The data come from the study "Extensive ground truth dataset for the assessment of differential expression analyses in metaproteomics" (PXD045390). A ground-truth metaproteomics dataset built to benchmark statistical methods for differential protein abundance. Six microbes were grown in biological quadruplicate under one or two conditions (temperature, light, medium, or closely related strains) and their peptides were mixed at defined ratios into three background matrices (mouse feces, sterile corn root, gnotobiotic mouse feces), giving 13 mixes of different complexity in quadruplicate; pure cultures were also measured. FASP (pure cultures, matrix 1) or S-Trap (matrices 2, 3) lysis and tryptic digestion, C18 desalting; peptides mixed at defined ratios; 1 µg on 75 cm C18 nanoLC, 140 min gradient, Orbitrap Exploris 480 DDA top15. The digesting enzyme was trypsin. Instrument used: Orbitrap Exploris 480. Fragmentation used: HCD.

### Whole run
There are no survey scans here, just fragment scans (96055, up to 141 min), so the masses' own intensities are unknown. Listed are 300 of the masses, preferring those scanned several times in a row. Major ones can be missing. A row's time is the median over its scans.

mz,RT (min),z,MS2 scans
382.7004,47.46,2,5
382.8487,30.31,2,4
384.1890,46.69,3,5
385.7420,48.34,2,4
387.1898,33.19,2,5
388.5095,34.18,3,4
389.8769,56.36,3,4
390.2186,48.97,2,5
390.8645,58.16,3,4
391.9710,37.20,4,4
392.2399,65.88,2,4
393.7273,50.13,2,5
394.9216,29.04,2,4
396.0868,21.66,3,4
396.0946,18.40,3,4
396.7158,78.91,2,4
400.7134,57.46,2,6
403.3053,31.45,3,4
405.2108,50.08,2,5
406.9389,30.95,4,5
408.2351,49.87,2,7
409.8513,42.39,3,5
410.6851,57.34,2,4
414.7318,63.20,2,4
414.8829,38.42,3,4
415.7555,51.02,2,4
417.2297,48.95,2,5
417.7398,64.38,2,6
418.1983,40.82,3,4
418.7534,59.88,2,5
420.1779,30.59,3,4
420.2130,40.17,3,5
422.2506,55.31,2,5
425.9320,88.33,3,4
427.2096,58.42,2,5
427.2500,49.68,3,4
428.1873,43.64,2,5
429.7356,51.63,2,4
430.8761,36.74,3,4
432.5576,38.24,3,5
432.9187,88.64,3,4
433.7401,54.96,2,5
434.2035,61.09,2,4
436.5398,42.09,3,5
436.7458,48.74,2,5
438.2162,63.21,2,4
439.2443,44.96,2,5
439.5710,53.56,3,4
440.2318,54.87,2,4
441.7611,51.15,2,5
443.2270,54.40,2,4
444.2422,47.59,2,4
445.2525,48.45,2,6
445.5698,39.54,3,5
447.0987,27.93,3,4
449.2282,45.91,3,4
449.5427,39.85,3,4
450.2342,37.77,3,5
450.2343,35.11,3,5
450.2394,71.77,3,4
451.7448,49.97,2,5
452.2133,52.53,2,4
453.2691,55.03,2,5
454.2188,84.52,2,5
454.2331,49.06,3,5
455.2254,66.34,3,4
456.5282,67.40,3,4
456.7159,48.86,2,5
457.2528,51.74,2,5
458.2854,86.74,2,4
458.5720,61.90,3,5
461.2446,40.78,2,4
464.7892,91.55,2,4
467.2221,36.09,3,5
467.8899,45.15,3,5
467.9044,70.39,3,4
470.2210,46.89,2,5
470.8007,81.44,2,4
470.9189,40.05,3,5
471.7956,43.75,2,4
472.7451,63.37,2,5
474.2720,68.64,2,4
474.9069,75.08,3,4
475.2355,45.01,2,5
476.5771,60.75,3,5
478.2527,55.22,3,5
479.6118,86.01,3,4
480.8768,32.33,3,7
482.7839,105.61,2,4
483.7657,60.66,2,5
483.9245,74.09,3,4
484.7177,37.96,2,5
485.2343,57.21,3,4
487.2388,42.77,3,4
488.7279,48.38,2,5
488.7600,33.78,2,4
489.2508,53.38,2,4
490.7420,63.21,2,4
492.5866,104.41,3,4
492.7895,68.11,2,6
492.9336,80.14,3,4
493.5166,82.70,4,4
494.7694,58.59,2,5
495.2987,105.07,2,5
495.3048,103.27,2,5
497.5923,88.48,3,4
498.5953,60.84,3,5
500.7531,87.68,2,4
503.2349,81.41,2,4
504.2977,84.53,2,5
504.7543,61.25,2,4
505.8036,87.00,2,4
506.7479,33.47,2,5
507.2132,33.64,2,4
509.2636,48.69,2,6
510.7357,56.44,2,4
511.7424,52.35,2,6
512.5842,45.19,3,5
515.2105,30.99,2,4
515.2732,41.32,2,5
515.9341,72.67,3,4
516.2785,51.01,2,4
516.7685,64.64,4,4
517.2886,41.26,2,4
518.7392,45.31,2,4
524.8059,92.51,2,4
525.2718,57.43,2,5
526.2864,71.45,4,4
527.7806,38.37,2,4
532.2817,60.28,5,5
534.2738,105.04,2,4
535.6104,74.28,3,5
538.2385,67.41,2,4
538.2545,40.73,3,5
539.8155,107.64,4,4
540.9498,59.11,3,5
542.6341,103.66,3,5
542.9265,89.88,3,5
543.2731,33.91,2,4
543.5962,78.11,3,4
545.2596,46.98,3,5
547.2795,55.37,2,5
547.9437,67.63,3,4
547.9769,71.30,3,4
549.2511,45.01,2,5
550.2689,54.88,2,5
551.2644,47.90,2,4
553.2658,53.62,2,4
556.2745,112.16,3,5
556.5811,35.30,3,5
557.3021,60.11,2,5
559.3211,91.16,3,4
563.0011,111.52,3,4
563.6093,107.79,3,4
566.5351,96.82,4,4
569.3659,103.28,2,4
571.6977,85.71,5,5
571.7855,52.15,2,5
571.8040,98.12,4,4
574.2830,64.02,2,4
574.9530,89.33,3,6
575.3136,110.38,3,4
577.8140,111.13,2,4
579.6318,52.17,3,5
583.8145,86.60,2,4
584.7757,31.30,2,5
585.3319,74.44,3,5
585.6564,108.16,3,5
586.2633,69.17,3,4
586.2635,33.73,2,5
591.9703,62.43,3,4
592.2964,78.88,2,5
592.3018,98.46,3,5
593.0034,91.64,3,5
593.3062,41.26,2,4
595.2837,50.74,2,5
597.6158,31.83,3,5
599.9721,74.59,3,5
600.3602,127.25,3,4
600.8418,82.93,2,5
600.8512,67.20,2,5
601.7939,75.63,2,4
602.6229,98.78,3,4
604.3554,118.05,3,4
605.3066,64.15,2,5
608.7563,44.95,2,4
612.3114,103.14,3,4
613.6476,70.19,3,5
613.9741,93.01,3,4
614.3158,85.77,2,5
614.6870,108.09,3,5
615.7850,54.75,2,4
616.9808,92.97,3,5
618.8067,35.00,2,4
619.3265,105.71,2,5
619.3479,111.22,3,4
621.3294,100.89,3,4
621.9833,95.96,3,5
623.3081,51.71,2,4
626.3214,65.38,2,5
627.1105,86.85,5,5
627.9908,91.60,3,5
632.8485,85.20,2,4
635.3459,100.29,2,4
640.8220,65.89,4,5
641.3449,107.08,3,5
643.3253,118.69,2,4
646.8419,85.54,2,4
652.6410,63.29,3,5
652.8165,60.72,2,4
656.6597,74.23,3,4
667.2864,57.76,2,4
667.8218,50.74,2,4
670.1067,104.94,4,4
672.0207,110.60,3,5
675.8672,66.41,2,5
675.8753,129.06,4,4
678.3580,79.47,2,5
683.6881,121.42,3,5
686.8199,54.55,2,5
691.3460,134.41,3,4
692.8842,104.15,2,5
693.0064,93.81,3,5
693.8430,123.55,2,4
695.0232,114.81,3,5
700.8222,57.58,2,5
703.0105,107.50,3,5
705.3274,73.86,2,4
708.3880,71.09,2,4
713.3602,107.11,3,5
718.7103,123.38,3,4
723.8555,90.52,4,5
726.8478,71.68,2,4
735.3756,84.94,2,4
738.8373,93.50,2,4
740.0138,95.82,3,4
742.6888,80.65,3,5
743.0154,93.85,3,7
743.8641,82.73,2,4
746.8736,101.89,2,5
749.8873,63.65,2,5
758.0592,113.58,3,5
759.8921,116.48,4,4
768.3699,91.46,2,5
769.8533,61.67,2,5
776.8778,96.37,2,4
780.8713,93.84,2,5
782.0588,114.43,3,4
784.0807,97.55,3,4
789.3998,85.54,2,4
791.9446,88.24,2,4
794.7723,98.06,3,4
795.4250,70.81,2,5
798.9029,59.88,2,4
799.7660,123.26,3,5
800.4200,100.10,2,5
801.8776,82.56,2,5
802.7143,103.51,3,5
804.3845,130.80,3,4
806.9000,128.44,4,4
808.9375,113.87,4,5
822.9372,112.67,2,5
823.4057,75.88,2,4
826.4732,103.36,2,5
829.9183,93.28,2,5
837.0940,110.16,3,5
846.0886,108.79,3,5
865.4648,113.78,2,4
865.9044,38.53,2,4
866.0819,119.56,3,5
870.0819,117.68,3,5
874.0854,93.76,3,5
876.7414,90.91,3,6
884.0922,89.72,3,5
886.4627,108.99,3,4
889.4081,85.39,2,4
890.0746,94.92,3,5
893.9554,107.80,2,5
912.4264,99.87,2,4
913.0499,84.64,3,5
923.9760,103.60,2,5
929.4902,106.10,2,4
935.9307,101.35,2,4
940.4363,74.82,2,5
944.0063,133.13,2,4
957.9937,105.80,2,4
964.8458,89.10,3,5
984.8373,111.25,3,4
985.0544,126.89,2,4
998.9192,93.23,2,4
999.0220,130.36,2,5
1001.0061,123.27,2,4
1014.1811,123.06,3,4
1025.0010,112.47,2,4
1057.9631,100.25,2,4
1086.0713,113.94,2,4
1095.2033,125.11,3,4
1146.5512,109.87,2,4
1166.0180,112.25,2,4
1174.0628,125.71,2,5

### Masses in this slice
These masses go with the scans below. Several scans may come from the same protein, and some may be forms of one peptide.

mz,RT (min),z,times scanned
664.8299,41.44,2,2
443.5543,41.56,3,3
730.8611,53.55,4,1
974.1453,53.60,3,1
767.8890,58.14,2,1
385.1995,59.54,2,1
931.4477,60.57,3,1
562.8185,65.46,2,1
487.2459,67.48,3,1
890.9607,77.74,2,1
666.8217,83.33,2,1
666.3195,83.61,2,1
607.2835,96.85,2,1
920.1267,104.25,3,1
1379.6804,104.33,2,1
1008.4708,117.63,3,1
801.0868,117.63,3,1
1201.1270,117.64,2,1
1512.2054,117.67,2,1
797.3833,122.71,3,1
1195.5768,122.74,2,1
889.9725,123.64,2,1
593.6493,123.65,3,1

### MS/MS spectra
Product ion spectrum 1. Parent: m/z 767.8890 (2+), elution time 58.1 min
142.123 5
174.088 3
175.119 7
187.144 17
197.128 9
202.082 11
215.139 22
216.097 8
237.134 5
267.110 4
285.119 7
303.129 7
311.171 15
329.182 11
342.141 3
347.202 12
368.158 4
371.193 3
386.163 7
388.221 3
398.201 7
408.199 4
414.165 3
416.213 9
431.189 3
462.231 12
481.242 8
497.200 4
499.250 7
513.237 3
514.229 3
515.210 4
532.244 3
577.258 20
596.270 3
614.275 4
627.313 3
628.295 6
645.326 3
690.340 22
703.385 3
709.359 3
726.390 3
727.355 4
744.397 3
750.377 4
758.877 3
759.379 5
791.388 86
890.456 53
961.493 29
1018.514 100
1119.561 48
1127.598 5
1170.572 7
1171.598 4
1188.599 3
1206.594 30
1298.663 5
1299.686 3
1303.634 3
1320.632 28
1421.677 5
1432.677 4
Match: ITNSTGAVTIDDTAR (0.99)
Source protein: Flagellar hook protein FlgE (flgE1, Q1MLD1, Rhizobium johnstonii)
Marked peaks: 175.12 y1+ | 347.20 y3+ | 462.23 y4+ | 577.26 y5+ | 690.34 y6+ | 791.39 y7+ | 890.46 y8+ | 961.49 y9+ | 1018.51 y10+ | 1119.56 y11+ | 1206.59 y12+ | 1320.63 y13+ | 1421.68 y14+ | 215.14 b2+ | 329.18 b3+ | 416.21 b4+ | 197.13 b2-H2O+ | 311.17 b3-H2O+ | 398.20 b4-H2O+ | 499.25 b5-H2O+ | 627.31 b7-H2O+ | 628.30 b7-NH3+ | 727.36 b8-NH3+ | 187.14 a2+ | 388.22 a4+ | 758.88 precursor-H2O++ | 759.38 precursor-NH3++ | 174.09 int NS-CO | 202.08 int NS | 216.10 int TN | 285.12 int TNS-H2O | 303.13 int TNS
Likely co-fragmented peptide: VHGNPLGAEEIAATR, charge 2, m/z 767.90; its peaks: 237.13 b2+ | 408.20 b4+ | 1127.60 y11+ | 1188.60 b12+ | 1298.66 y13+

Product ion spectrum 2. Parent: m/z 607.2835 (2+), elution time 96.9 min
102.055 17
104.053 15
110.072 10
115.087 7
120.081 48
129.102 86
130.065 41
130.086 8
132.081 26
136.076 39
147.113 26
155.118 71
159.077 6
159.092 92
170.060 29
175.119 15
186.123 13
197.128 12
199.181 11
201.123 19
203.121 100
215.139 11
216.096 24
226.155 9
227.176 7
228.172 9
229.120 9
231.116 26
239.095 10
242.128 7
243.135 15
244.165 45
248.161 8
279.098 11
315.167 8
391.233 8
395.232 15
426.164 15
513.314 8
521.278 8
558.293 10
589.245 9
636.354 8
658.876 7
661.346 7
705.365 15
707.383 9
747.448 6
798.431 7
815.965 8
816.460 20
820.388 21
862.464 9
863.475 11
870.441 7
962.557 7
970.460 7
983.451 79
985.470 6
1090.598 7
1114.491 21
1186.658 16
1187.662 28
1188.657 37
Match: VMYDFYFTK (0.99)
Source protein: Flagellar hook protein FlgE (flgE1, Q1MLD1, Rhizobium johnstonii)
Marked peaks: 147.11 y1+ | 248.16 y2+ | 395.23 y3+ | 558.29 y4+ | 705.37 y5+ | 820.39 y6+ | 983.45 y7+ | 1114.49 y8+ | 231.12 b2+ | 129.10 y1-H2O+ | 130.09 y1-NH3+ | 203.12 a2+ | 426.16 int YDF | 104.05 imm(M) | 120.08 imm(F) | 136.08 imm(Y)

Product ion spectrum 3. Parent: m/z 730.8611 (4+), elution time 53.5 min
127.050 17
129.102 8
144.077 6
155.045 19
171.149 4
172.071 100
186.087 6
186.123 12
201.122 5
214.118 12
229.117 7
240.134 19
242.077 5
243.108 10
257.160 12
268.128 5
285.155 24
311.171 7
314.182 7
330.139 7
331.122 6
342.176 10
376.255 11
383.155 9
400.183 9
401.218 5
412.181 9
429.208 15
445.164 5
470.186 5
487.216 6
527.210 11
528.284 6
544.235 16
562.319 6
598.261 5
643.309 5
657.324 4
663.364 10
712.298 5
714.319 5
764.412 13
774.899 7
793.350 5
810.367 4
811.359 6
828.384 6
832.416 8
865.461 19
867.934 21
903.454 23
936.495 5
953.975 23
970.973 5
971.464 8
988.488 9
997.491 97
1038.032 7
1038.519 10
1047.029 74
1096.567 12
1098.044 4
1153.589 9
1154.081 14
Match: GNLDSGANVVSTAADRPSANSATTTADTKK (0.99)
Source protein: Flagellar hook protein FlgE (flgE1, Q1MLD1, Rhizobium johnstonii)
Marked peaks: 376.26 y3+ | 562.32 y5+ | 663.36 y6+ | 764.41 y7+ | 865.46 y8+ | 936.50 y9+ | 774.90 y15++ | 832.42 y16++ | 867.93 y17++ | 903.45 y18++ | 953.98 y19++ | 997.49 y20++ | 1047.03 y21++ | 1096.57 y22++ | 1153.59 y23++ | 172.07 b2+ | 285.16 b3+ | 400.18 b4+ | 487.22 b5+ | 544.24 b6+ | 828.38 b9+ | 129.10 y1-H2O+ | 988.49 y20-H2O++ | 1038.03 y21-H2O++ | 1038.52 y21-NH3++ | 155.05 b2-NH3+ | 268.13 b3-NH3+ | 383.16 b4-NH3+ | 470.19 b5-NH3+ | 527.21 b6-NH3+ | 810.37 b9-H2O+ | 811.36 b9-NH3+ | 144.08 a2+ | 257.16 a3+ | 186.09 int AN | 186.12 int NV-CO | 201.12 int LD-CO | 214.12 int NV | 229.12 int LD | 243.11 int GAN | 330.14 int SGAN | 331.12 int DSGA | 342.18 int GANV | 1154.08 y23++ iso1

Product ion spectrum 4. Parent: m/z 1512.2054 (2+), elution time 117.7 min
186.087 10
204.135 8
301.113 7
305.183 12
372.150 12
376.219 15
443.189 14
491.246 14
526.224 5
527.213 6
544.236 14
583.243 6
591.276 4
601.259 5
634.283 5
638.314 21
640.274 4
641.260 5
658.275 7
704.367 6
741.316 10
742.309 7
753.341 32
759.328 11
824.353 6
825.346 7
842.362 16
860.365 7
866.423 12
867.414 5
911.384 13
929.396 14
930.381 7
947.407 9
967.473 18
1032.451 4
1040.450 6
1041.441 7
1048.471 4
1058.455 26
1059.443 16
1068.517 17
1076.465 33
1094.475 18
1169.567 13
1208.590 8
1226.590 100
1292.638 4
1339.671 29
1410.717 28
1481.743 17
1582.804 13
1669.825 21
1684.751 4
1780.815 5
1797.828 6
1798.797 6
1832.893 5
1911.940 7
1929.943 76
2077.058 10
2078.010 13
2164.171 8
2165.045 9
Match: NADAATGGTTSFPYSTAAIGTTTLDFDATGK (0.99)
Source protein: Flagellar hook protein FlgE (flgE1, Q1MLD1, Rhizobium johnstonii)
Marked peaks: 204.14 y2+ | 305.18 y3+ | 376.22 y4+ | 491.25 y5+ | 638.31 y6+ | 753.34 y7+ | 866.42 y8+ | 967.47 y9+ | 1068.52 y10+ | 1169.57 y11+ | 1226.59 y12+ | 1339.67 y13+ | 1410.72 y14+ | 1481.74 y15+ | 1582.80 y16+ | 1669.83 y17+ | 1832.89 y18+ | 1929.94 y19+ | 186.09 b2+ | 301.11 b3+ | 372.15 b4+ | 443.19 b5+ | 544.24 b6+ | 601.26 b7+ | 658.28 b8+ | 759.33 b9+ | 860.37 b10+ | 947.41 b11+ | 1094.48 b12+ | 1684.75 b18+ | 1797.83 b19+ | 1208.59 y12-H2O+ | 1911.94 y19-H2O+ | 526.22 b6-H2O+ | 527.21 b6-NH3+ | 583.24 b7-H2O+ | 640.27 b8-H2O+ | 641.26 b8-NH3+ | 741.32 b9-H2O+ | 842.36 b10-H2O+ | 929.40 b11-H2O+ | 930.38 b11-NH3+ | 1076.47 b12-H2O+ | 1780.82 b19-NH3+ | 591.28 int PYSTAA

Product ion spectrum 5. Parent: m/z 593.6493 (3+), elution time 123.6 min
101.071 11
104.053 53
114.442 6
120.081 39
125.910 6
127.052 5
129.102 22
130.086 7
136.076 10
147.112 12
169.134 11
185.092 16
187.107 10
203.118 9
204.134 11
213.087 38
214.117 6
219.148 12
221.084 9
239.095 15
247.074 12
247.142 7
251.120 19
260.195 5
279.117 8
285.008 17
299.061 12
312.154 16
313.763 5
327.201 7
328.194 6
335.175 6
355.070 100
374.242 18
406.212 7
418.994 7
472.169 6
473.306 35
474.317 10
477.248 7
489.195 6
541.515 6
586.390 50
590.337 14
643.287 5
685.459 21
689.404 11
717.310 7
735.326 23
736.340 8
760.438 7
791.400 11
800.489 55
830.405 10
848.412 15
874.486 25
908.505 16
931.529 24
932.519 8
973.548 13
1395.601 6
Match: VFQTGSDIMDVLVNLK (0.99)
Source protein: Flagellar hook protein FlgE (flgE1, Q1MLD1, Rhizobium johnstonii)
Marked peaks: 147.11 y1+ | 260.20 y2+ | 374.24 y3+ | 473.31 y4+ | 586.39 y5+ | 685.46 y6+ | 800.49 y7+ | 931.53 y8+ | 247.14 b2+ | 735.33 b7+ | 848.41 b8+ | 129.10 y1-H2O+ | 130.09 y1-NH3+ | 717.31 b7-H2O+ | 830.41 b8-H2O+ | 219.15 a2+ | 214.12 int VN | 247.07 int MD | 327.20 int LVN | 101.07 imm(Q) | 104.05 imm(M) | 120.08 imm(F)

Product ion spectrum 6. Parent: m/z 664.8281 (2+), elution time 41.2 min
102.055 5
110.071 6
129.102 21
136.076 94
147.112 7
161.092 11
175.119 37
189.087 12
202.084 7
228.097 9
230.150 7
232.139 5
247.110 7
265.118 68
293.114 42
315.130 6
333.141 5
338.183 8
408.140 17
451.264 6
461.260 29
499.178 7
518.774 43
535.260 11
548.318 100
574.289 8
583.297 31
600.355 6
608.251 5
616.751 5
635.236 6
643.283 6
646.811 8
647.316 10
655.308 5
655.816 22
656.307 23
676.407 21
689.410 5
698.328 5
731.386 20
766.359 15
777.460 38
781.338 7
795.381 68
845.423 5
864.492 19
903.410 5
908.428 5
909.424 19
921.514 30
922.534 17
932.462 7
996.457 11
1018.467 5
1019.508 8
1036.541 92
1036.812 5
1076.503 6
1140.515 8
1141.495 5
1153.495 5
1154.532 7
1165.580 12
Match: YEDGSTKPLYR (0.99)
Source protein: Flagellar hook protein FlgE (flgE1, Q1MLD1, Rhizobium johnstonii)
Marked peaks: 175.12 y1+ | 338.18 y2+ | 451.26 y3+ | 548.32 y4+ | 676.41 y5+ | 777.46 y6+ | 864.49 y7+ | 921.51 y8+ | 461.26 y8++ | 1036.54 y9+ | 518.77 y9++ | 1165.58 y10+ | 583.30 y10++ | 293.11 b2+ | 408.14 b3+ | 781.34 b7+ | 1154.53 b10+ | 1019.51 y9-NH3+ | 574.29 y10-H2O++ | 635.24 b6-H2O+ | 265.12 a2+ | 655.82 precursor-H2O++ | 656.31 precursor-NH3++ | 230.15 int TK | 102.06 imm(E) | 136.08 imm(Y)
Likely co-fragmented peptide: STGSSNPYNM(ox)VR, charge 2, m/z 664.80; its peaks: 189.09 b2+ | 333.14 b4+ | 698.33 y5+ | 795.38 y6+ | 909.42 y7+ | 996.46 y8+ | 1140.52 y10+

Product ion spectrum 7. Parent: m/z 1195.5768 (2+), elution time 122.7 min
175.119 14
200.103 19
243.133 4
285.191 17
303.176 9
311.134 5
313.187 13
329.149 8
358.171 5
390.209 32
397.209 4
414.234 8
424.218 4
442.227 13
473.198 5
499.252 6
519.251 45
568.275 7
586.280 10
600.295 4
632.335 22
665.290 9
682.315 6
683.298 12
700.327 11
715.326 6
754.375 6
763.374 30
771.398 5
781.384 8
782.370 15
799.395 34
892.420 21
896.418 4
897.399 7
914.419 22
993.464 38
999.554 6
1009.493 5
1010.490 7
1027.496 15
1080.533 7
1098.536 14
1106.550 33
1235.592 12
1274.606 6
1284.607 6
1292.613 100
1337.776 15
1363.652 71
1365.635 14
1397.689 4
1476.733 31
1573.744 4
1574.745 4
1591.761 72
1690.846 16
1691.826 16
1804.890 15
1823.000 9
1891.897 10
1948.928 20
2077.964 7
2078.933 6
Match: AGALEGSNVDLAGELTEMIESQR (0.99)
Source protein: Flagellar hook protein FlgE (flgE1, Q1MLD1, Rhizobium johnstonii)
Marked peaks: 175.12 y1+ | 303.18 y2+ | 390.21 y3+ | 519.25 y4+ | 632.34 y5+ | 763.37 y6+ | 892.42 y7+ | 993.46 y8+ | 1106.55 y9+ | 1235.59 y10+ | 1292.61 y11+ | 1363.65 y12+ | 1476.73 y13+ | 1591.76 y14+ | 1690.85 y15+ | 1804.89 y16+ | 1891.90 y17+ | 1948.93 y18+ | 2077.96 y19+ | 200.10 b3+ | 313.19 b4+ | 442.23 b5+ | 499.25 b6+ | 586.28 b7+ | 700.33 b8+ | 799.40 b9+ | 914.42 b10+ | 1027.50 b11+ | 1098.54 b12+ | 1284.61 b14+ | 1397.69 b15+ | 1274.61 y11-H2O+ | 1573.74 y14-H2O+ | 1574.75 y14-NH3+ | 424.22 b5-H2O+ | 568.28 b7-H2O+ | 682.32 b8-H2O+ | 683.30 b8-NH3+ | 781.38 b9-H2O+ | 782.37 b9-NH3+ | 896.42 b10-H2O+ | 897.40 b10-NH3+ | 1009.49 b11-H2O+ | 1080.53 b12-H2O+ | 285.19 a4+ | 414.23 a5+ | 771.40 a9+ | 243.13 int LE | 358.17 int GSNV

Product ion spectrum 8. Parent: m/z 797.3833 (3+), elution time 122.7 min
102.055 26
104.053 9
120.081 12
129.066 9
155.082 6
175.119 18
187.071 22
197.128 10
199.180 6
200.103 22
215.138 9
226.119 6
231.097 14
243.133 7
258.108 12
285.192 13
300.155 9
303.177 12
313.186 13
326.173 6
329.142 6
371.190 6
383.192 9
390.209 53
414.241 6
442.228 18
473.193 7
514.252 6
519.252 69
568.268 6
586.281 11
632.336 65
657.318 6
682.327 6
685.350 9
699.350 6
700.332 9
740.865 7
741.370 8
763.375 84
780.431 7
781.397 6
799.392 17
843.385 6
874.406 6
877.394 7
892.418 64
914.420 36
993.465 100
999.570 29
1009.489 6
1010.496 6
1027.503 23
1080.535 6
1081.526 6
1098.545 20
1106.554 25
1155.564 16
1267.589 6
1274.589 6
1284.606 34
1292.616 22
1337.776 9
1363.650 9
The same neutral mass as scan 7, in a different charge state and at about the same time. Recurring here: that scan's y4+, y5+, y6+, y7+, y8+, y9+, y11+ and y12+.
Match: AGALEGSNVDLAGELTEMIESQR (0.90)
Source protein: Flagellar hook protein FlgE (flgE1, Q1MLD1, Rhizobium johnstonii)
Marked peaks: 175.12 y1+ | 303.18 y2+ | 390.21 y3+ | 519.25 y4+ | 632.34 y5+ | 763.38 y6+ | 892.42 y7+ | 993.47 y8+ | 1106.55 y9+ | 1292.62 y11+ | 1363.65 y12+ | 682.33 y12++ | 129.07 b2+ | 200.10 b3+ | 313.19 b4+ | 442.23 b5+ | 586.28 b7+ | 799.39 b9+ | 914.42 b10+ | 1027.50 b11+ | 1098.55 b12+ | 1155.56 b13+ | 1284.61 b14+ | 874.41 y7-H2O+ | 568.27 b7-H2O+ | 1009.49 b11-H2O+ | 1080.54 b12-H2O+ | 1267.59 b14-NH3+ | 285.19 a4+ | 187.07 int EG | 197.13 int LT-H2O | 215.14 int LT | 231.10 int TE | 243.13 int LE | 258.11 int AGE | 300.16 int LEG | 371.19 int GALE | 102.06 imm(E) | 104.05 imm(M) | 1010.50 b11-H2O+ iso1

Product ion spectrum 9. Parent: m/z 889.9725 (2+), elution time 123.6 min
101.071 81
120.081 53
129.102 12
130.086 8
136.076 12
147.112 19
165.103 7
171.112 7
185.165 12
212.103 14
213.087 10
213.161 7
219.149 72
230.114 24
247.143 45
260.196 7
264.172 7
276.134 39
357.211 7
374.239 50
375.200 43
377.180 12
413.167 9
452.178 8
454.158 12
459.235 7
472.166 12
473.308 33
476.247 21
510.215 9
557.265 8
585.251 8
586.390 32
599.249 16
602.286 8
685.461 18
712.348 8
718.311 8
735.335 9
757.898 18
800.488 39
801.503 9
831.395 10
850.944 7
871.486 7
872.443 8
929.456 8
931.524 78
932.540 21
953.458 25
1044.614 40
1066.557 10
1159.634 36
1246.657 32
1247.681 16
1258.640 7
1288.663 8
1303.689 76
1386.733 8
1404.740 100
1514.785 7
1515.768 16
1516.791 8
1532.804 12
Same neutral mass as scan 5, at another charge and at about the same time. The peaks in common include scan 5's y1+, y2+, y3+, y4+, y5+, y6+, y7+ and y8+.
Match: VFQTGSDIMDVLVNLK (0.99)
Source protein: Flagellar hook protein FlgE (flgE1, Q1MLD1, Rhizobium johnstonii)
Marked peaks: 147.11 y1+ | 260.20 y2+ | 374.24 y3+ | 473.31 y4+ | 586.39 y5+ | 685.46 y6+ | 800.49 y7+ | 931.52 y8+ | 1044.61 y9+ | 1159.63 y10+ | 1246.66 y11+ | 1303.69 y12+ | 1404.74 y13+ | 1532.80 y14+ | 247.14 b2+ | 375.20 b3+ | 476.25 b4+ | 735.34 b7+ | 129.10 y1-H2O+ | 130.09 y1-NH3+ | 357.21 y3-NH3+ | 1386.73 y13-H2O+ | 1514.79 y14-H2O+ | 1515.77 y14-NH3+ | 757.90 y14-H2O++ | 602.29 b6-H2O+ | 718.31 b7-NH3+ | 831.40 b8-NH3+ | 219.15 a2+ | 185.17 int VL-CO | 212.10 int QT-H2O | 213.16 int VL | 230.11 int QT | 276.13 int FQ | 377.18 int FQT | 101.07 imm(Q) | 120.08 imm(F)

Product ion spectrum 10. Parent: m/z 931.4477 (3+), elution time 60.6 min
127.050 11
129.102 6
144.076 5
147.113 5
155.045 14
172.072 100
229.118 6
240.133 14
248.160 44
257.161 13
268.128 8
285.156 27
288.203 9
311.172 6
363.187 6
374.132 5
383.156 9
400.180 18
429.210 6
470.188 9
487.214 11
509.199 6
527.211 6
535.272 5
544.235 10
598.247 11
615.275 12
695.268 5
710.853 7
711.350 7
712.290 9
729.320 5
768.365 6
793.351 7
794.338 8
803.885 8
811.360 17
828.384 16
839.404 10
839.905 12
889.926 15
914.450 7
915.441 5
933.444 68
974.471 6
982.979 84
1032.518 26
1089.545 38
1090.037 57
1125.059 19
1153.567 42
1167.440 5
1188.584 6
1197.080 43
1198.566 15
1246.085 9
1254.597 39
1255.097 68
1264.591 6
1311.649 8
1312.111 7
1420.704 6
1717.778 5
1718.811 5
Relative to scan 3, this peptide measures about 128.09 Da lighter. Recurring here: that scan's b2+, b3+, b4+, b5+, b6+ and b9+. Moved by the same mass, divided by the ion's charge: that scan's y3+ to 248.16 (y2+ here), y6+ to 535.27 (y5+ here), y15++ to 710.85 (y14++ here), y16++ to 768.37 (y15++ here), y17++ to 803.89 (y16++ here).
Match: GNLDSGANVVSTAADRPSANSATTTADTK (0.99)
Source protein: Flagellar hook protein FlgE (flgE1, Q1MLD1, Rhizobium johnstonii)
Marked peaks: 147.11 y1+ | 248.16 y2+ | 363.19 y3+ | 535.27 y5+ | 1264.59 y13+ | 1420.70 y14+ | 710.85 y14++ | 768.37 y15++ | 803.89 y16++ | 839.40 y17++ | 889.93 y18++ | 933.44 y19++ | 982.98 y20++ | 1032.52 y21++ | 1089.55 y22++ | 1125.06 y23++ | 1153.57 y24++ | 1197.08 y25++ | 1254.60 y26++ | 172.07 b2+ | 285.16 b3+ | 400.18 b4+ | 487.21 b5+ | 544.24 b6+ | 615.28 b7+ | 729.32 b8+ | 828.38 b9+ | 129.10 y1-H2O+ | 974.47 y20-NH3++ | 1246.09 y26-NH3++ | 155.05 b2-NH3+ | 268.13 b3-NH3+ | 383.16 b4-NH3+ | 470.19 b5-NH3+ | 527.21 b6-NH3+ | 598.25 b7-NH3+ | 712.29 b8-NH3+ | 811.36 b9-NH3+ | 144.08 a2+ | 257.16 a3+ | 229.12 int LD | 711.35 y14++ iso1 | 839.91 y17++ iso1 | 1255.10 y26++ iso1

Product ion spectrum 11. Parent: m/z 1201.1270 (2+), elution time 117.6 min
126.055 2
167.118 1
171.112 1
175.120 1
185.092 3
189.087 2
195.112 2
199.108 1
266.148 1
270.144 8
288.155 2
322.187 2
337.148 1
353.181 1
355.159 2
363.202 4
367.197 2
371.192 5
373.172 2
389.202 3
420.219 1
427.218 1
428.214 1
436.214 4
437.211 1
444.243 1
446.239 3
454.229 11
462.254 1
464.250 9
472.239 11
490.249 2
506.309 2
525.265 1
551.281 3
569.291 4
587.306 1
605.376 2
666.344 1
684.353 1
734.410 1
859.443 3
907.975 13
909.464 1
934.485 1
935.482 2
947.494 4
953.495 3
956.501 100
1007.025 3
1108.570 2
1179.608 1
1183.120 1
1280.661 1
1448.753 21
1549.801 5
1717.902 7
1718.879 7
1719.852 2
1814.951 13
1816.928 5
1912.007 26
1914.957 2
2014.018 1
Match: TSVTTPPPATPATASTWEVAIFR (0.99)
Source protein: Flagellar hook protein FlgE (flgE1, Q1MLD1, Rhizobium johnstonii)
Marked peaks: 175.12 y1+ | 322.19 y2+ | 506.31 y4+ | 605.38 y5+ | 734.41 y6+ | 1108.57 y9+ | 1179.61 y10+ | 1280.66 y11+ | 1448.75 y13+ | 1549.80 y14+ | 1717.90 y16+ | 859.44 y16++ | 1814.95 y17+ | 907.98 y17++ | 1912.01 y18+ | 956.50 y18++ | 1007.03 y19++ | 189.09 b2+ | 288.16 b3+ | 389.20 b4+ | 490.25 b5+ | 587.31 b6+ | 684.35 b7+ | 953.50 b10+ | 947.49 y18-H2O++ | 270.14 b3-H2O+ | 371.19 b4-H2O+ | 472.24 b5-H2O+ | 569.29 b6-H2O+ | 666.34 b7-H2O+ | 935.48 b10-H2O+ | 462.25 a5+ | 167.12 int PP-CO | 171.11 int VA | 195.11 int PP | 199.11 int TP | 266.15 int PPA | 363.20 int PPPA | 367.20 int PPAT | 428.21 int PATAS | 464.25 int PPPAT

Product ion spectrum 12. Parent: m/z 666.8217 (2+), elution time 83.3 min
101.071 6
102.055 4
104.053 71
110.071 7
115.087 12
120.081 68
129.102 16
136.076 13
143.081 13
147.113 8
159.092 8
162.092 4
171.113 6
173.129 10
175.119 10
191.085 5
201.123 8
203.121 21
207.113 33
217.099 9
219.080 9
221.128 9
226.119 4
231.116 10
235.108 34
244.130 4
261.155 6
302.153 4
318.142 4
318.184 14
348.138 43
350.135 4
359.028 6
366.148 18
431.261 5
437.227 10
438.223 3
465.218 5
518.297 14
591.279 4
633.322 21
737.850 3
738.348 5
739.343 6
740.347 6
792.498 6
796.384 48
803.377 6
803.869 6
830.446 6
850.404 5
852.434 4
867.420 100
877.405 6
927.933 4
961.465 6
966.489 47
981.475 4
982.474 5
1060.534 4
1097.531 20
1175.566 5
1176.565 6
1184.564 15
Match: FSMVAYDSLGNK at M+1 (0.99)
Source protein: Flagellar hook protein FlgE (flgE1, Q1MLD1, Rhizobium johnstonii)
Marked peaks: 147.11 y1+ | 261.16 y2+ | 431.26 y4+ | 518.30 y5+ | 633.32 y6+ | 796.38 y7+ | 867.42 y8+ | 966.49 y9+ | 1097.53 y10+ | 1184.56 y11+ | 235.11 b2+ | 366.15 b3+ | 465.22 b4+ | 129.10 y1-H2O+ | 244.13 y2-NH3+ | 217.10 b2-H2O+ | 348.14 b3-H2O+ | 207.11 a2+ | 171.11 int VA | 173.13 int SL-CO | 191.09 int SM-CO | 201.12 int SL | 203.12 int MV-CO | 219.08 int SM | 231.12 int MV | 302.15 int MVA | 350.14 int AYD | 104.05 imm(M) | 120.08 imm(F) | 136.08 imm(Y)

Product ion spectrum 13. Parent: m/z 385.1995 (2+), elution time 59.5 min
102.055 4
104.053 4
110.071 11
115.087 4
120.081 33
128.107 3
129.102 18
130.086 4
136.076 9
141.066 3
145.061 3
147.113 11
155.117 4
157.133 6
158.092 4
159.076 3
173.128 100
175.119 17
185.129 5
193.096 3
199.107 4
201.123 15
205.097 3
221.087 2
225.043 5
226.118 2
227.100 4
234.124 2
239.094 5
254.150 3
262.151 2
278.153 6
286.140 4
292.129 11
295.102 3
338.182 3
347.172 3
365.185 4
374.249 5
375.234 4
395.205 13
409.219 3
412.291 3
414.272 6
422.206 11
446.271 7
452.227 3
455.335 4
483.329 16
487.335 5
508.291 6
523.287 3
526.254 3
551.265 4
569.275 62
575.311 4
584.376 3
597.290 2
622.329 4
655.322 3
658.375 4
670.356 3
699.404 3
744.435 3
Match: SIFGSMK (0.85)
Source protein: Flagellar hook protein FlgE (flgE1, Q1MLD1, Rhizobium johnstonii)
Marked peaks: 147.11 y1+ | 278.15 y2+ | 365.19 y3+ | 422.21 y4+ | 569.28 y5+ | 201.12 b2+ | 129.10 y1-H2O+ | 130.09 y1-NH3+ | 347.17 y3-H2O+ | 551.27 y5-H2O+ | 173.13 a2+ | 145.06 int GS | 205.10 int FG | 292.13 int FGS | 104.05 imm(M) | 120.08 imm(F)
Likely co-fragmented peptide: KLGLAPEALSR, charge 3, m/z 385.57; its peaks: 175.12 y1+ | 262.15 y2+ | 375.23 y3+ | 412.29 b4+ | 446.27 y4+ | 483.33 b5+ | 575.31 y5+

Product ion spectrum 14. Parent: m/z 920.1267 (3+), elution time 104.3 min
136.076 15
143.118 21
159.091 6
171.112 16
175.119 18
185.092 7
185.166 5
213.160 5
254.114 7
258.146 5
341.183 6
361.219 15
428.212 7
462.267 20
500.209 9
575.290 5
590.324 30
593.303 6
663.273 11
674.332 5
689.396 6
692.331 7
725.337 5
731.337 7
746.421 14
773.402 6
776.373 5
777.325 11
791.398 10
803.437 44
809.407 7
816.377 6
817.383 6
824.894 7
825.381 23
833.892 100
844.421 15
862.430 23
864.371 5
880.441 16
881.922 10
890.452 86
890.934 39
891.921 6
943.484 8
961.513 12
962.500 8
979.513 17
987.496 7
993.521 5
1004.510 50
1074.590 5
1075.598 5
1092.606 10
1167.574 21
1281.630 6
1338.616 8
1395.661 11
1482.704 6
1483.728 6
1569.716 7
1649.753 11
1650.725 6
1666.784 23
Match: AVSTSFSSLVLPSSGGNYNSGGVQTSVR (0.99)
Source protein: Flagellar hook protein FlgE (flgE1, Q1MLD1, Rhizobium johnstonii)
Marked peaks: 175.12 y1+ | 361.22 y3+ | 462.27 y4+ | 590.32 y5+ | 689.40 y6+ | 746.42 y7+ | 803.44 y8+ | 890.45 y9+ | 1004.51 y10+ | 1167.57 y11+ | 1281.63 y12+ | 1338.62 y13+ | 1395.66 y14+ | 1482.70 y15+ | 1569.72 y16+ | 1666.78 y17+ | 833.89 y17++ | 171.11 b2+ | 258.15 b3+ | 593.30 b6+ | 880.44 b9+ | 979.51 b10+ | 1092.61 b11+ | 987.50 y10-NH3+ | 776.37 y16-H2O++ | 1649.75 y17-NH3+ | 824.89 y17-H2O++ | 825.38 y17-NH3++ | 881.92 y18-NH3++ | 341.18 b4-H2O+ | 428.21 b5-H2O+ | 575.29 b6-H2O+ | 862.43 b9-H2O+ | 961.51 b10-H2O+ | 1074.59 b11-H2O+ | 143.12 a2+ | 185.09 int PS | 185.17 int LV-CO | 213.16 int LV | 500.21 int PSSGGN | 136.08 imm(Y) | 1075.60 b11-H2O+ iso1

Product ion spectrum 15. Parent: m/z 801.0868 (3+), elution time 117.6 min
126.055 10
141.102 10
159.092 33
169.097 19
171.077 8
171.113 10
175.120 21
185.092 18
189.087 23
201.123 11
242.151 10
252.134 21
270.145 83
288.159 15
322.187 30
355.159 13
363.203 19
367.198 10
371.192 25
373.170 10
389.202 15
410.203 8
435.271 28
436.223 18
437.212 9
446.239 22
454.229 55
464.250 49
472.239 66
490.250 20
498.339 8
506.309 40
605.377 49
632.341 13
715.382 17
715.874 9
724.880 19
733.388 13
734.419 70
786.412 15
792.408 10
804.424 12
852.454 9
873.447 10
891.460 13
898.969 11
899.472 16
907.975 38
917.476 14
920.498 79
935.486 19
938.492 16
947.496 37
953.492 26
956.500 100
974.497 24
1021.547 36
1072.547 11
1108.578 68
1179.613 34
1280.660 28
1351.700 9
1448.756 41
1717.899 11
Same neutral mass as scan 11, in a different charge state and at about the same time. The peaks in common include that scan's y6+, y9+, y10+, y11+, y13+, y16+, y17++ and y18++.
Match: TSVTTPPPATPATASTWEVAIFR (0.99)
Source protein: Flagellar hook protein FlgE (flgE1, Q1MLD1, Rhizobium johnstonii)
Marked peaks: 175.12 y1+ | 322.19 y2+ | 435.27 y3+ | 506.31 y4+ | 605.38 y5+ | 734.42 y6+ | 920.50 y7+ | 1021.55 y8+ | 1108.58 y9+ | 1179.61 y10+ | 1280.66 y11+ | 1351.70 y12+ | 1448.76 y13+ | 724.88 y13++ | 1717.90 y16+ | 907.98 y17++ | 956.50 y18++ | 189.09 b2+ | 389.20 b4+ | 490.25 b5+ | 852.45 b9+ | 953.49 b10+ | 715.87 y13-H2O++ | 898.97 y17-H2O++ | 947.50 y18-H2O++ | 171.08 b2-H2O+ | 270.15 b3-H2O+ | 371.19 b4-H2O+ | 472.24 b5-H2O+ | 935.49 b10-H2O+ | 141.10 int PA-CO | 169.10 int PA | 171.11 int VA | 201.12 int VT | 363.20 int PPPA | 367.20 int PPAT | 464.25 int PPPAT | 159.09 imm(W) | 899.47 y17-H2O++ iso1

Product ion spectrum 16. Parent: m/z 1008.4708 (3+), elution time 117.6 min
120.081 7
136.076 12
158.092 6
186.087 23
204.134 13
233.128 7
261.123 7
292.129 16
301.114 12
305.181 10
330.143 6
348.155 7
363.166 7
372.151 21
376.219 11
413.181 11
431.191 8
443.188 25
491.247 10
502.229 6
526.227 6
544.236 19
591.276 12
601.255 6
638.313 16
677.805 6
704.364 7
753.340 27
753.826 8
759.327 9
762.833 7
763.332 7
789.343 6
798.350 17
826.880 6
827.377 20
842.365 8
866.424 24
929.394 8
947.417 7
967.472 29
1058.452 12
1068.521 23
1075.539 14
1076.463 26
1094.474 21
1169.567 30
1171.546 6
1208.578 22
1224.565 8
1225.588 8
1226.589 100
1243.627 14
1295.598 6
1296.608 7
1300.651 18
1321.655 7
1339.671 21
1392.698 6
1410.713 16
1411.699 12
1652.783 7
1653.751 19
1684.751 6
Same neutral mass as scan 4, at another charge and at about the same time. Shared peaks include that scan's y7+, y8+, y9+, y10+, y11+, y12+, y13+ and y14+.
Match: NADAATGGTTSFPYSTAAIGTTTLDFDATGK (0.99)
Source protein: Flagellar hook protein FlgE (flgE1, Q1MLD1, Rhizobium johnstonii)
Marked peaks: 204.13 y2+ | 305.18 y3+ | 376.22 y4+ | 491.25 y5+ | 638.31 y6+ | 753.34 y7+ | 866.42 y8+ | 967.47 y9+ | 1068.52 y10+ | 1169.57 y11+ | 1226.59 y12+ | 1339.67 y13+ | 1410.71 y14+ | 186.09 b2+ | 301.11 b3+ | 372.15 b4+ | 443.19 b5+ | 544.24 b6+ | 601.26 b7+ | 759.33 b9+ | 1094.47 b12+ | 1684.75 b18+ | 1208.58 y12-H2O+ | 1321.66 y13-H2O+ | 1392.70 y14-H2O+ | 526.23 b6-H2O+ | 842.37 b10-H2O+ | 929.39 b11-H2O+ | 1076.46 b12-H2O+ | 158.09 a2+ | 233.13 int PY-CO | 261.12 int PY | 330.14 int PYS-H2O | 348.16 int PYS | 591.28 int PYSTAA | 120.08 imm(F) | 136.08 imm(Y)

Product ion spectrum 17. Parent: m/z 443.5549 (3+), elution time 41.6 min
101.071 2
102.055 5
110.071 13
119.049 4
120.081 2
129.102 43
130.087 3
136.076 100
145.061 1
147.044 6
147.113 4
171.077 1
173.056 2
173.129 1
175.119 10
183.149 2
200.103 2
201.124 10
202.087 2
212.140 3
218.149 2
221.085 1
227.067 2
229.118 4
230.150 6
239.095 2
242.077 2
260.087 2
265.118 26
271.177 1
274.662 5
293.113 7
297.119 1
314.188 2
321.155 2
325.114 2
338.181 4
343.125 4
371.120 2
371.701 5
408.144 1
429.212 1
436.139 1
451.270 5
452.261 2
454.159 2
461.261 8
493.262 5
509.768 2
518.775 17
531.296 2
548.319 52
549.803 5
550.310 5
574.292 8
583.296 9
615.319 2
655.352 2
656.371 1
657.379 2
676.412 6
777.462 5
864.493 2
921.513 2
The same neutral mass as scan 6, in a different charge state and at about the same time. Shared peaks include scan 6's y4+, y5+, y6+, y7+, y8+, y8++, y9++ and y10++.
Match: YEDGSTKPLYR (0.99)
Source protein: Flagellar hook protein FlgE (flgE1, Q1MLD1, Rhizobium johnstonii)
Marked peaks: 175.12 y1+ | 338.18 y2+ | 451.27 y3+ | 548.32 y4+ | 274.66 y4++ | 676.41 y5+ | 777.46 y6+ | 864.49 y7+ | 921.51 y8+ | 461.26 y8++ | 518.78 y9++ | 583.30 y10++ | 293.11 b2+ | 408.14 b3+ | 321.16 y2-NH3+ | 531.30 y4-NH3+ | 509.77 y9-H2O++ | 574.29 y10-H2O++ | 265.12 a2+ | 145.06 int GS | 173.06 int DG | 212.14 int TK-H2O | 230.15 int TK | 242.08 int DGS-H2O | 260.09 int DGS | 102.06 imm(E) | 136.08 imm(Y)

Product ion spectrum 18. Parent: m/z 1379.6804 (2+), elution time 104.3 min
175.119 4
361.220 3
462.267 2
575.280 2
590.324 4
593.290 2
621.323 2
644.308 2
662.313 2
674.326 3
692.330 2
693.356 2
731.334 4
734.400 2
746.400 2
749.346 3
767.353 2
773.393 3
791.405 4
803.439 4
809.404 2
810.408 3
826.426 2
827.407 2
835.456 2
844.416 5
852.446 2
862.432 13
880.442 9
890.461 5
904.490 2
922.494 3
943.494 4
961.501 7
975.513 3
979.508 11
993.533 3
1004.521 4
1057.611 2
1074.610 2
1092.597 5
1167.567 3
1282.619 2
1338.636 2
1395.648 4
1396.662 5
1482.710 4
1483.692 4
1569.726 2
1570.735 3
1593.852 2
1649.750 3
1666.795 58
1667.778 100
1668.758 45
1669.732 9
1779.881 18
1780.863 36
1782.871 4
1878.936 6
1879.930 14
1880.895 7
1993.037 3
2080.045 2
The same neutral mass as scan 14, at another charge and at about the same time. Recurring here: scan 14's y9+, y10+, y11+, y13+, y14+, y15+, y16+ and y17+.
Match: AVSTSFSSLVLPSSGGNYNSGGVQTSVR (0.99)
Source protein: Flagellar hook protein FlgE (flgE1, Q1MLD1, Rhizobium johnstonii)
Marked peaks: 175.12 y1+ | 361.22 y3+ | 462.27 y4+ | 590.32 y5+ | 803.44 y8+ | 890.46 y9+ | 1004.52 y10+ | 1167.57 y11+ | 1338.64 y13+ | 1395.65 y14+ | 1482.71 y15+ | 1569.73 y16+ | 1666.80 y17+ | 1779.88 y18+ | 1878.94 y19+ | 593.29 b6+ | 767.35 b8+ | 880.44 b9+ | 979.51 b10+ | 1092.60 b11+ | 1649.75 y17-NH3+ | 575.28 b6-H2O+ | 662.31 b7-H2O+ | 749.35 b8-H2O+ | 862.43 b9-H2O+ | 961.50 b10-H2O+ | 852.45 a9+ | 1396.66 y14+ iso1 | 1570.74 y16+ iso1 | 1879.93 y19+ iso1

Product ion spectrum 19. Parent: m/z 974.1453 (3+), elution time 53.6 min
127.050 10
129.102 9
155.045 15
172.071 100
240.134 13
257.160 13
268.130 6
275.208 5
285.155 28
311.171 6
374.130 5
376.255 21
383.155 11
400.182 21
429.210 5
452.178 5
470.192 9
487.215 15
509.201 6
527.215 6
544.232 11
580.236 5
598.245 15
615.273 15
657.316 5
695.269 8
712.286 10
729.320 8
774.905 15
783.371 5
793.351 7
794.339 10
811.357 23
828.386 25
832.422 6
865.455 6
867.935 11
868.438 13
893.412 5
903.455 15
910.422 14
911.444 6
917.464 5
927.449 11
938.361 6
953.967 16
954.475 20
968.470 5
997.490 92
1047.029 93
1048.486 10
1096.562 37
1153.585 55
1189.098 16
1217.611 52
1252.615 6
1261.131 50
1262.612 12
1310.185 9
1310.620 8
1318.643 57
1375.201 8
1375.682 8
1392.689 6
Same neutral mass as scan 3, at another charge and at about the same time. The peaks in common include scan 3's y16++, y17++, y18++, y19++, y20++, y21++, y22++ and y23++.
Match: GNLDSGANVVSTAADRPSANSATTTADTKK (0.99)
Source protein: Flagellar hook protein FlgE (flgE1, Q1MLD1, Rhizobium johnstonii)
Marked peaks: 275.21 y2+ | 376.26 y3+ | 865.46 y8+ | 1392.69 y14+ | 774.91 y15++ | 832.42 y16++ | 867.94 y17++ | 903.46 y18++ | 953.97 y19++ | 997.49 y20++ | 1047.03 y21++ | 1096.56 y22++ | 1153.59 y23++ | 1189.10 y24++ | 1217.61 y25++ | 1261.13 y26++ | 1318.64 y27++ | 1375.20 y28++ | 172.07 b2+ | 285.16 b3+ | 400.18 b4+ | 487.22 b5+ | 544.23 b6+ | 615.27 b7+ | 729.32 b8+ | 828.39 b9+ | 927.45 b10+ | 129.10 y1-H2O+ | 1375.68 y14-NH3+ | 1252.62 y26-NH3++ | 155.05 b2-NH3+ | 268.13 b3-NH3+ | 383.16 b4-NH3+ | 470.19 b5-NH3+ | 527.22 b6-NH3+ | 598.25 b7-NH3+ | 712.29 b8-NH3+ | 811.36 b9-NH3+ | 910.42 b10-NH3+ | 257.16 a3+ | 968.47 precursor-NH3+++ | 868.44 y17++ iso1 | 954.48 y19++ iso1

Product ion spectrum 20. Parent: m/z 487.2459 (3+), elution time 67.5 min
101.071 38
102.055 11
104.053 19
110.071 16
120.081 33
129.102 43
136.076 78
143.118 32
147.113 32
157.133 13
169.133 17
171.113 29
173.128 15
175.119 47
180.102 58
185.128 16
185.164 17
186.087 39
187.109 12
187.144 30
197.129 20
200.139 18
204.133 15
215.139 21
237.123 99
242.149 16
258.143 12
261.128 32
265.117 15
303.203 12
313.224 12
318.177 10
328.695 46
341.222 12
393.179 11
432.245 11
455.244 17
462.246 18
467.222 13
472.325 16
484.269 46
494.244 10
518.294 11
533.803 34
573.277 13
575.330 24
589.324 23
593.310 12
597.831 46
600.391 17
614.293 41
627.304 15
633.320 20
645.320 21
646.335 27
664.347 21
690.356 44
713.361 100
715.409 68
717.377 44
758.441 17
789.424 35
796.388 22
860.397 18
Match: KFSMVAYDSLGNK (0.95)
Source protein: Flagellar hook protein FlgE (flgE1, Q1MLD1, Rhizobium johnstonii)
Marked peaks: 147.11 y1+ | 318.18 y3+ | 518.29 y5+ | 633.32 y6+ | 796.39 y7+ | 494.24 b4+ | 593.31 b5+ | 664.35 b6+ | 129.10 y1-H2O+ | 646.34 b6-H2O+ | 104.05 imm(M) | 120.08 imm(F) | 136.08 imm(Y)

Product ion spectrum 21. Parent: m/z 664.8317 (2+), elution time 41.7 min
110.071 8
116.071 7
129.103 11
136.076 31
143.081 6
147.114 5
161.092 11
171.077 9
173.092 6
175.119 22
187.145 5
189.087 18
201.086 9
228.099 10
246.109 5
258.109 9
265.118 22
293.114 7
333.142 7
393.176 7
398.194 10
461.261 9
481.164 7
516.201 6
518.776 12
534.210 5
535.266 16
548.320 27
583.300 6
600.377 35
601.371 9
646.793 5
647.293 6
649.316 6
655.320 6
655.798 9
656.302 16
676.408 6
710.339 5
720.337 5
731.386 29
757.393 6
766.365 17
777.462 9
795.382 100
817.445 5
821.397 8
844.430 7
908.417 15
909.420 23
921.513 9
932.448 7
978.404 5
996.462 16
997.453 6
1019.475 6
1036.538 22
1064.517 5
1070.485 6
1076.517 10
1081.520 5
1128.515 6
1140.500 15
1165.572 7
Same neutral mass as scan 17, in a different charge state and at about the same time. Recurring here: that scan's y1+, y4+, y5+, y6+, y8+, y8++, y9++ and y10++.
Match: YEDGSTKPLYR (0.90)
Source protein: Flagellar hook protein FlgE (flgE1, Q1MLD1, Rhizobium johnstonii)
Marked peaks: 175.12 y1+ | 548.32 y4+ | 676.41 y5+ | 777.46 y6+ | 921.51 y8+ | 461.26 y8++ | 1036.54 y9+ | 518.78 y9++ | 1165.57 y10+ | 583.30 y10++ | 293.11 b2+ | 265.12 a2+ | 656.30 precursor-NH3++ | 136.08 imm(Y)
Likely co-fragmented peptide: STGSSNPYNM(ox)VR, charge 2, m/z 664.80; its peaks: 189.09 b2+ | 246.11 b3+ | 333.14 b4+ | 535.27 y4+ | 795.38 y6+ | 909.42 y7+ | 996.46 y8+

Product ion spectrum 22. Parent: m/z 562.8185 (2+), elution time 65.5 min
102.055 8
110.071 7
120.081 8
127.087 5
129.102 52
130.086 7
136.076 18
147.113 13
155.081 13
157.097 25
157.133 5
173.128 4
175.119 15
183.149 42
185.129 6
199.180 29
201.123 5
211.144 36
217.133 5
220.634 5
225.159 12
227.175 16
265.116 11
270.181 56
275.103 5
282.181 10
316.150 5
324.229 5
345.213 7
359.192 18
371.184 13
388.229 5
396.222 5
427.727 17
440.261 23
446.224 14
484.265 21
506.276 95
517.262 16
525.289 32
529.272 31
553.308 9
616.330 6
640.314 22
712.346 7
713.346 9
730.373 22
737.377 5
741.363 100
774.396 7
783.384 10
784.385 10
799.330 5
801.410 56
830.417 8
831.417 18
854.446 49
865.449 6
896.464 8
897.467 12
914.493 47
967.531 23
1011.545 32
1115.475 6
Match: IPLANVASPDK (0.99)
Source protein: Flagellar hook protein FlgE (flgE1, Q1MLD1, Rhizobium johnstonii)
Marked peaks: 147.11 y1+ | 359.19 y3+ | 446.22 y4+ | 517.26 y5+ | 616.33 y6+ | 730.37 y7+ | 801.41 y8+ | 914.49 y9+ | 1011.55 y10+ | 506.28 y10++ | 211.14 b2+ | 324.23 b3+ | 129.10 y1-H2O+ | 130.09 y1-NH3+ | 713.35 y7-NH3+ | 784.39 y8-NH3+ | 897.47 y9-NH3+ | 183.15 a2+ | 282.18 int PLA | 396.22 int PLAN

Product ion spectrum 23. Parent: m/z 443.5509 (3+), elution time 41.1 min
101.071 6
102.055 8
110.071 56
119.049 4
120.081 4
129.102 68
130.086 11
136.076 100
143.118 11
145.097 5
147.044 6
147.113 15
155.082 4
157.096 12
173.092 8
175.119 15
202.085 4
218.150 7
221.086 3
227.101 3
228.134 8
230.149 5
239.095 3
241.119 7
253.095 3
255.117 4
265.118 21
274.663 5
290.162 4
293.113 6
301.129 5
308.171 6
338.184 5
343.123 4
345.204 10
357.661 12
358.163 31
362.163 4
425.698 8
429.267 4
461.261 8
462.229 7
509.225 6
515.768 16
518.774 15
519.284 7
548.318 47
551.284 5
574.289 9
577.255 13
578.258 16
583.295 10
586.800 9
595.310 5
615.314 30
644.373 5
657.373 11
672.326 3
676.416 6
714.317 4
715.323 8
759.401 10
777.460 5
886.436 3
Same neutral mass as scan 6, in a different charge state and at about the same time. The peaks in common include scan 6's y1+, y2+, y4+, y5+, y6+, y8++, y9++ and y10++.
Match: YEDGSTKPLYR (0.90)
Source protein: Flagellar hook protein FlgE (flgE1, Q1MLD1, Rhizobium johnstonii)
Marked peaks: 175.12 y1+ | 338.18 y2+ | 548.32 y4+ | 274.66 y4++ | 676.42 y5+ | 777.46 y6+ | 461.26 y8++ | 518.77 y9++ | 583.30 y10++ | 293.11 b2+ | 574.29 y10-H2O++ | 265.12 a2+ | 102.06 imm(E) | 136.08 imm(Y)

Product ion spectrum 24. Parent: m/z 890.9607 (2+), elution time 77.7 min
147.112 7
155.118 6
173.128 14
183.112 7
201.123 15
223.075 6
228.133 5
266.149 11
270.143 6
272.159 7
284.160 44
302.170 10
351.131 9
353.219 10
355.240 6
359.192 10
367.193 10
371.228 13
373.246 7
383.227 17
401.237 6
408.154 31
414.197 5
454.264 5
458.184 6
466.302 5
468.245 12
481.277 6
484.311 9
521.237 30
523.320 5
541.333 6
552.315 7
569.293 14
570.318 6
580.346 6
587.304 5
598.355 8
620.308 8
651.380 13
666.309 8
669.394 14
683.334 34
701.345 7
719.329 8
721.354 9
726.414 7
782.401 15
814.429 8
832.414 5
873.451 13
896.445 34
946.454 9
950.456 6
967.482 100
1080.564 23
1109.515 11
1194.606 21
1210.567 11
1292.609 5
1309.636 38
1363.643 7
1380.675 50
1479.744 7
Match: LSTVADNIANVNTTGYK (0.99)
Source protein: Flagellar hook protein FlgE (flgE1, Q1MLD1, Rhizobium johnstonii)
Marked peaks: 147.11 y1+ | 367.19 y3+ | 468.25 y4+ | 569.29 y5+ | 683.33 y6+ | 782.40 y7+ | 896.45 y8+ | 967.48 y9+ | 1080.56 y10+ | 1194.61 y11+ | 1309.64 y12+ | 1380.68 y13+ | 1479.74 y14+ | 201.12 b2+ | 302.17 b3+ | 401.24 b4+ | 587.30 b6+ | 701.35 b7+ | 814.43 b8+ | 666.31 y6-NH3+ | 950.46 y9-NH3+ | 1292.61 y12-NH3+ | 1363.64 y13-NH3+ | 183.11 b2-H2O+ | 284.16 b3-H2O+ | 383.23 b4-H2O+ | 454.26 b5-H2O+ | 173.13 a2+ | 373.25 a4+ | 272.16 int TVA | 359.19 int STVA | 414.20 int ADNI
Likely co-fragmented peptide: INDDLTYNLSEEQAR, charge 2, m/z 890.91; its peaks: 228.13 b2+ | 458.18 b4+ | 719.33 y6+ | 832.41 y7+ | 946.45 y8+ | 1109.52 y9+ | 1210.57 y10+

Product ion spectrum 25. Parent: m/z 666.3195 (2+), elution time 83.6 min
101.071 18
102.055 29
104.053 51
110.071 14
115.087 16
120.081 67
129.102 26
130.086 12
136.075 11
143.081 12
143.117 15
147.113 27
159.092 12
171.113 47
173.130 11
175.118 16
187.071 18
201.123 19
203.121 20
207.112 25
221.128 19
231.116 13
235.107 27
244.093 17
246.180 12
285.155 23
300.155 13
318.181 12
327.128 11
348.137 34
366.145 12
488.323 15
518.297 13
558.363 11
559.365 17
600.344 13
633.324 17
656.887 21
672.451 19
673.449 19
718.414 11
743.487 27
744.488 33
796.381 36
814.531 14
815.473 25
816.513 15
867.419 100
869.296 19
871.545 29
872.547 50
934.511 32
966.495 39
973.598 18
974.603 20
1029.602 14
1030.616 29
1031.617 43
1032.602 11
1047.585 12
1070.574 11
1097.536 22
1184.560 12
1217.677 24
Against scan 20, this peptide measures about 128.09 Da lighter. Shared peaks include scan 20's y1+, y3+, y5+, y6+ and y7+. Moved by the same mass: scan 20's b4+ to 366.15 (b3+ here).
Match: FSMVAYDSLGNK (0.99)
Source protein: Flagellar hook protein FlgE (flgE1, Q1MLD1, Rhizobium johnstonii)
Marked peaks: 147.11 y1+ | 318.18 y3+ | 518.30 y5+ | 633.32 y6+ | 796.38 y7+ | 867.42 y8+ | 966.50 y9+ | 1097.54 y10+ | 1184.56 y11+ | 235.11 b2+ | 366.15 b3+ | 129.10 y1-H2O+ | 130.09 y1-NH3+ | 348.14 b3-H2O+ | 207.11 a2+ | 285.16 int LGN | 104.05 imm(M) | 120.08 imm(F) | 136.08 imm(Y)

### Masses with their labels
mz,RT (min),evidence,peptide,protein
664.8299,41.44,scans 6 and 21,YEDGSTKPLYR,flgE1
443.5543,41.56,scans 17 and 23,YEDGSTKPLYR,flgE1
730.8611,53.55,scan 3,GNLDSGANVVSTAADRPSANSATTTADTKK,flgE1
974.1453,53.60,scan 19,GNLDSGANVVSTAADRPSANSATTTADTKK,flgE1
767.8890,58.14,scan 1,ITNSTGAVTIDDTAR,flgE1
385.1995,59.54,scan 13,SIFGSMK,flgE1
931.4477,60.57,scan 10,GNLDSGANVVSTAADRPSANSATTTADTK,flgE1
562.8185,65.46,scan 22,IPLANVASPDK,flgE1
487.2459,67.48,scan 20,KFSMVAYDSLGNK,flgE1
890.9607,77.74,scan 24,LSTVADNIANVNTTGYK,flgE1
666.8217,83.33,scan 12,FSMVAYDSLGNK at M+1,flgE1
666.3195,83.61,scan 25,FSMVAYDSLGNK,flgE1
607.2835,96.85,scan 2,VMYDFYFTK,flgE1
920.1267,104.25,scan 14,AVSTSFSSLVLPSSGGNYNSGGVQTSVR,flgE1
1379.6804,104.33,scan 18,AVSTSFSSLVLPSSGGNYNSGGVQTSVR,flgE1
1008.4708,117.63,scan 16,NADAATGGTTSFPYSTAAIGTTTLDFDATGK,flgE1
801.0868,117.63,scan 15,TSVTTPPPATPATASTWEVAIFR,flgE1
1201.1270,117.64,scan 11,TSVTTPPPATPATASTWEVAIFR,flgE1
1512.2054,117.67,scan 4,NADAATGGTTSFPYSTAAIGTTTLDFDATGK,flgE1
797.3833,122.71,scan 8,AGALEGSNVDLAGELTEMIESQR,flgE1
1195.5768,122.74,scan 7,AGALEGSNVDLAGELTEMIESQR,flgE1
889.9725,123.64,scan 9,VFQTGSDIMDVLVNLK,flgE1
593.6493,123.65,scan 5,VFQTGSDIMDVLVNLK,flgE1

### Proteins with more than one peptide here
- Scans 1, 2, 3, 4, 5, 6, 7, 8, 9, 10, 11, 12, 13, 14, 15, 16, 17, 18, 19, 20, 21, 22, 23, 24 and 25: 15 peptides of Flagellar hook protein FlgE (flgE1, Q1MLD1, Rhizobium johnstonii). These scans cover residues 2-8, 21-65, 166-285, 333-354, 387-409 and 417-432 of its 433 residues.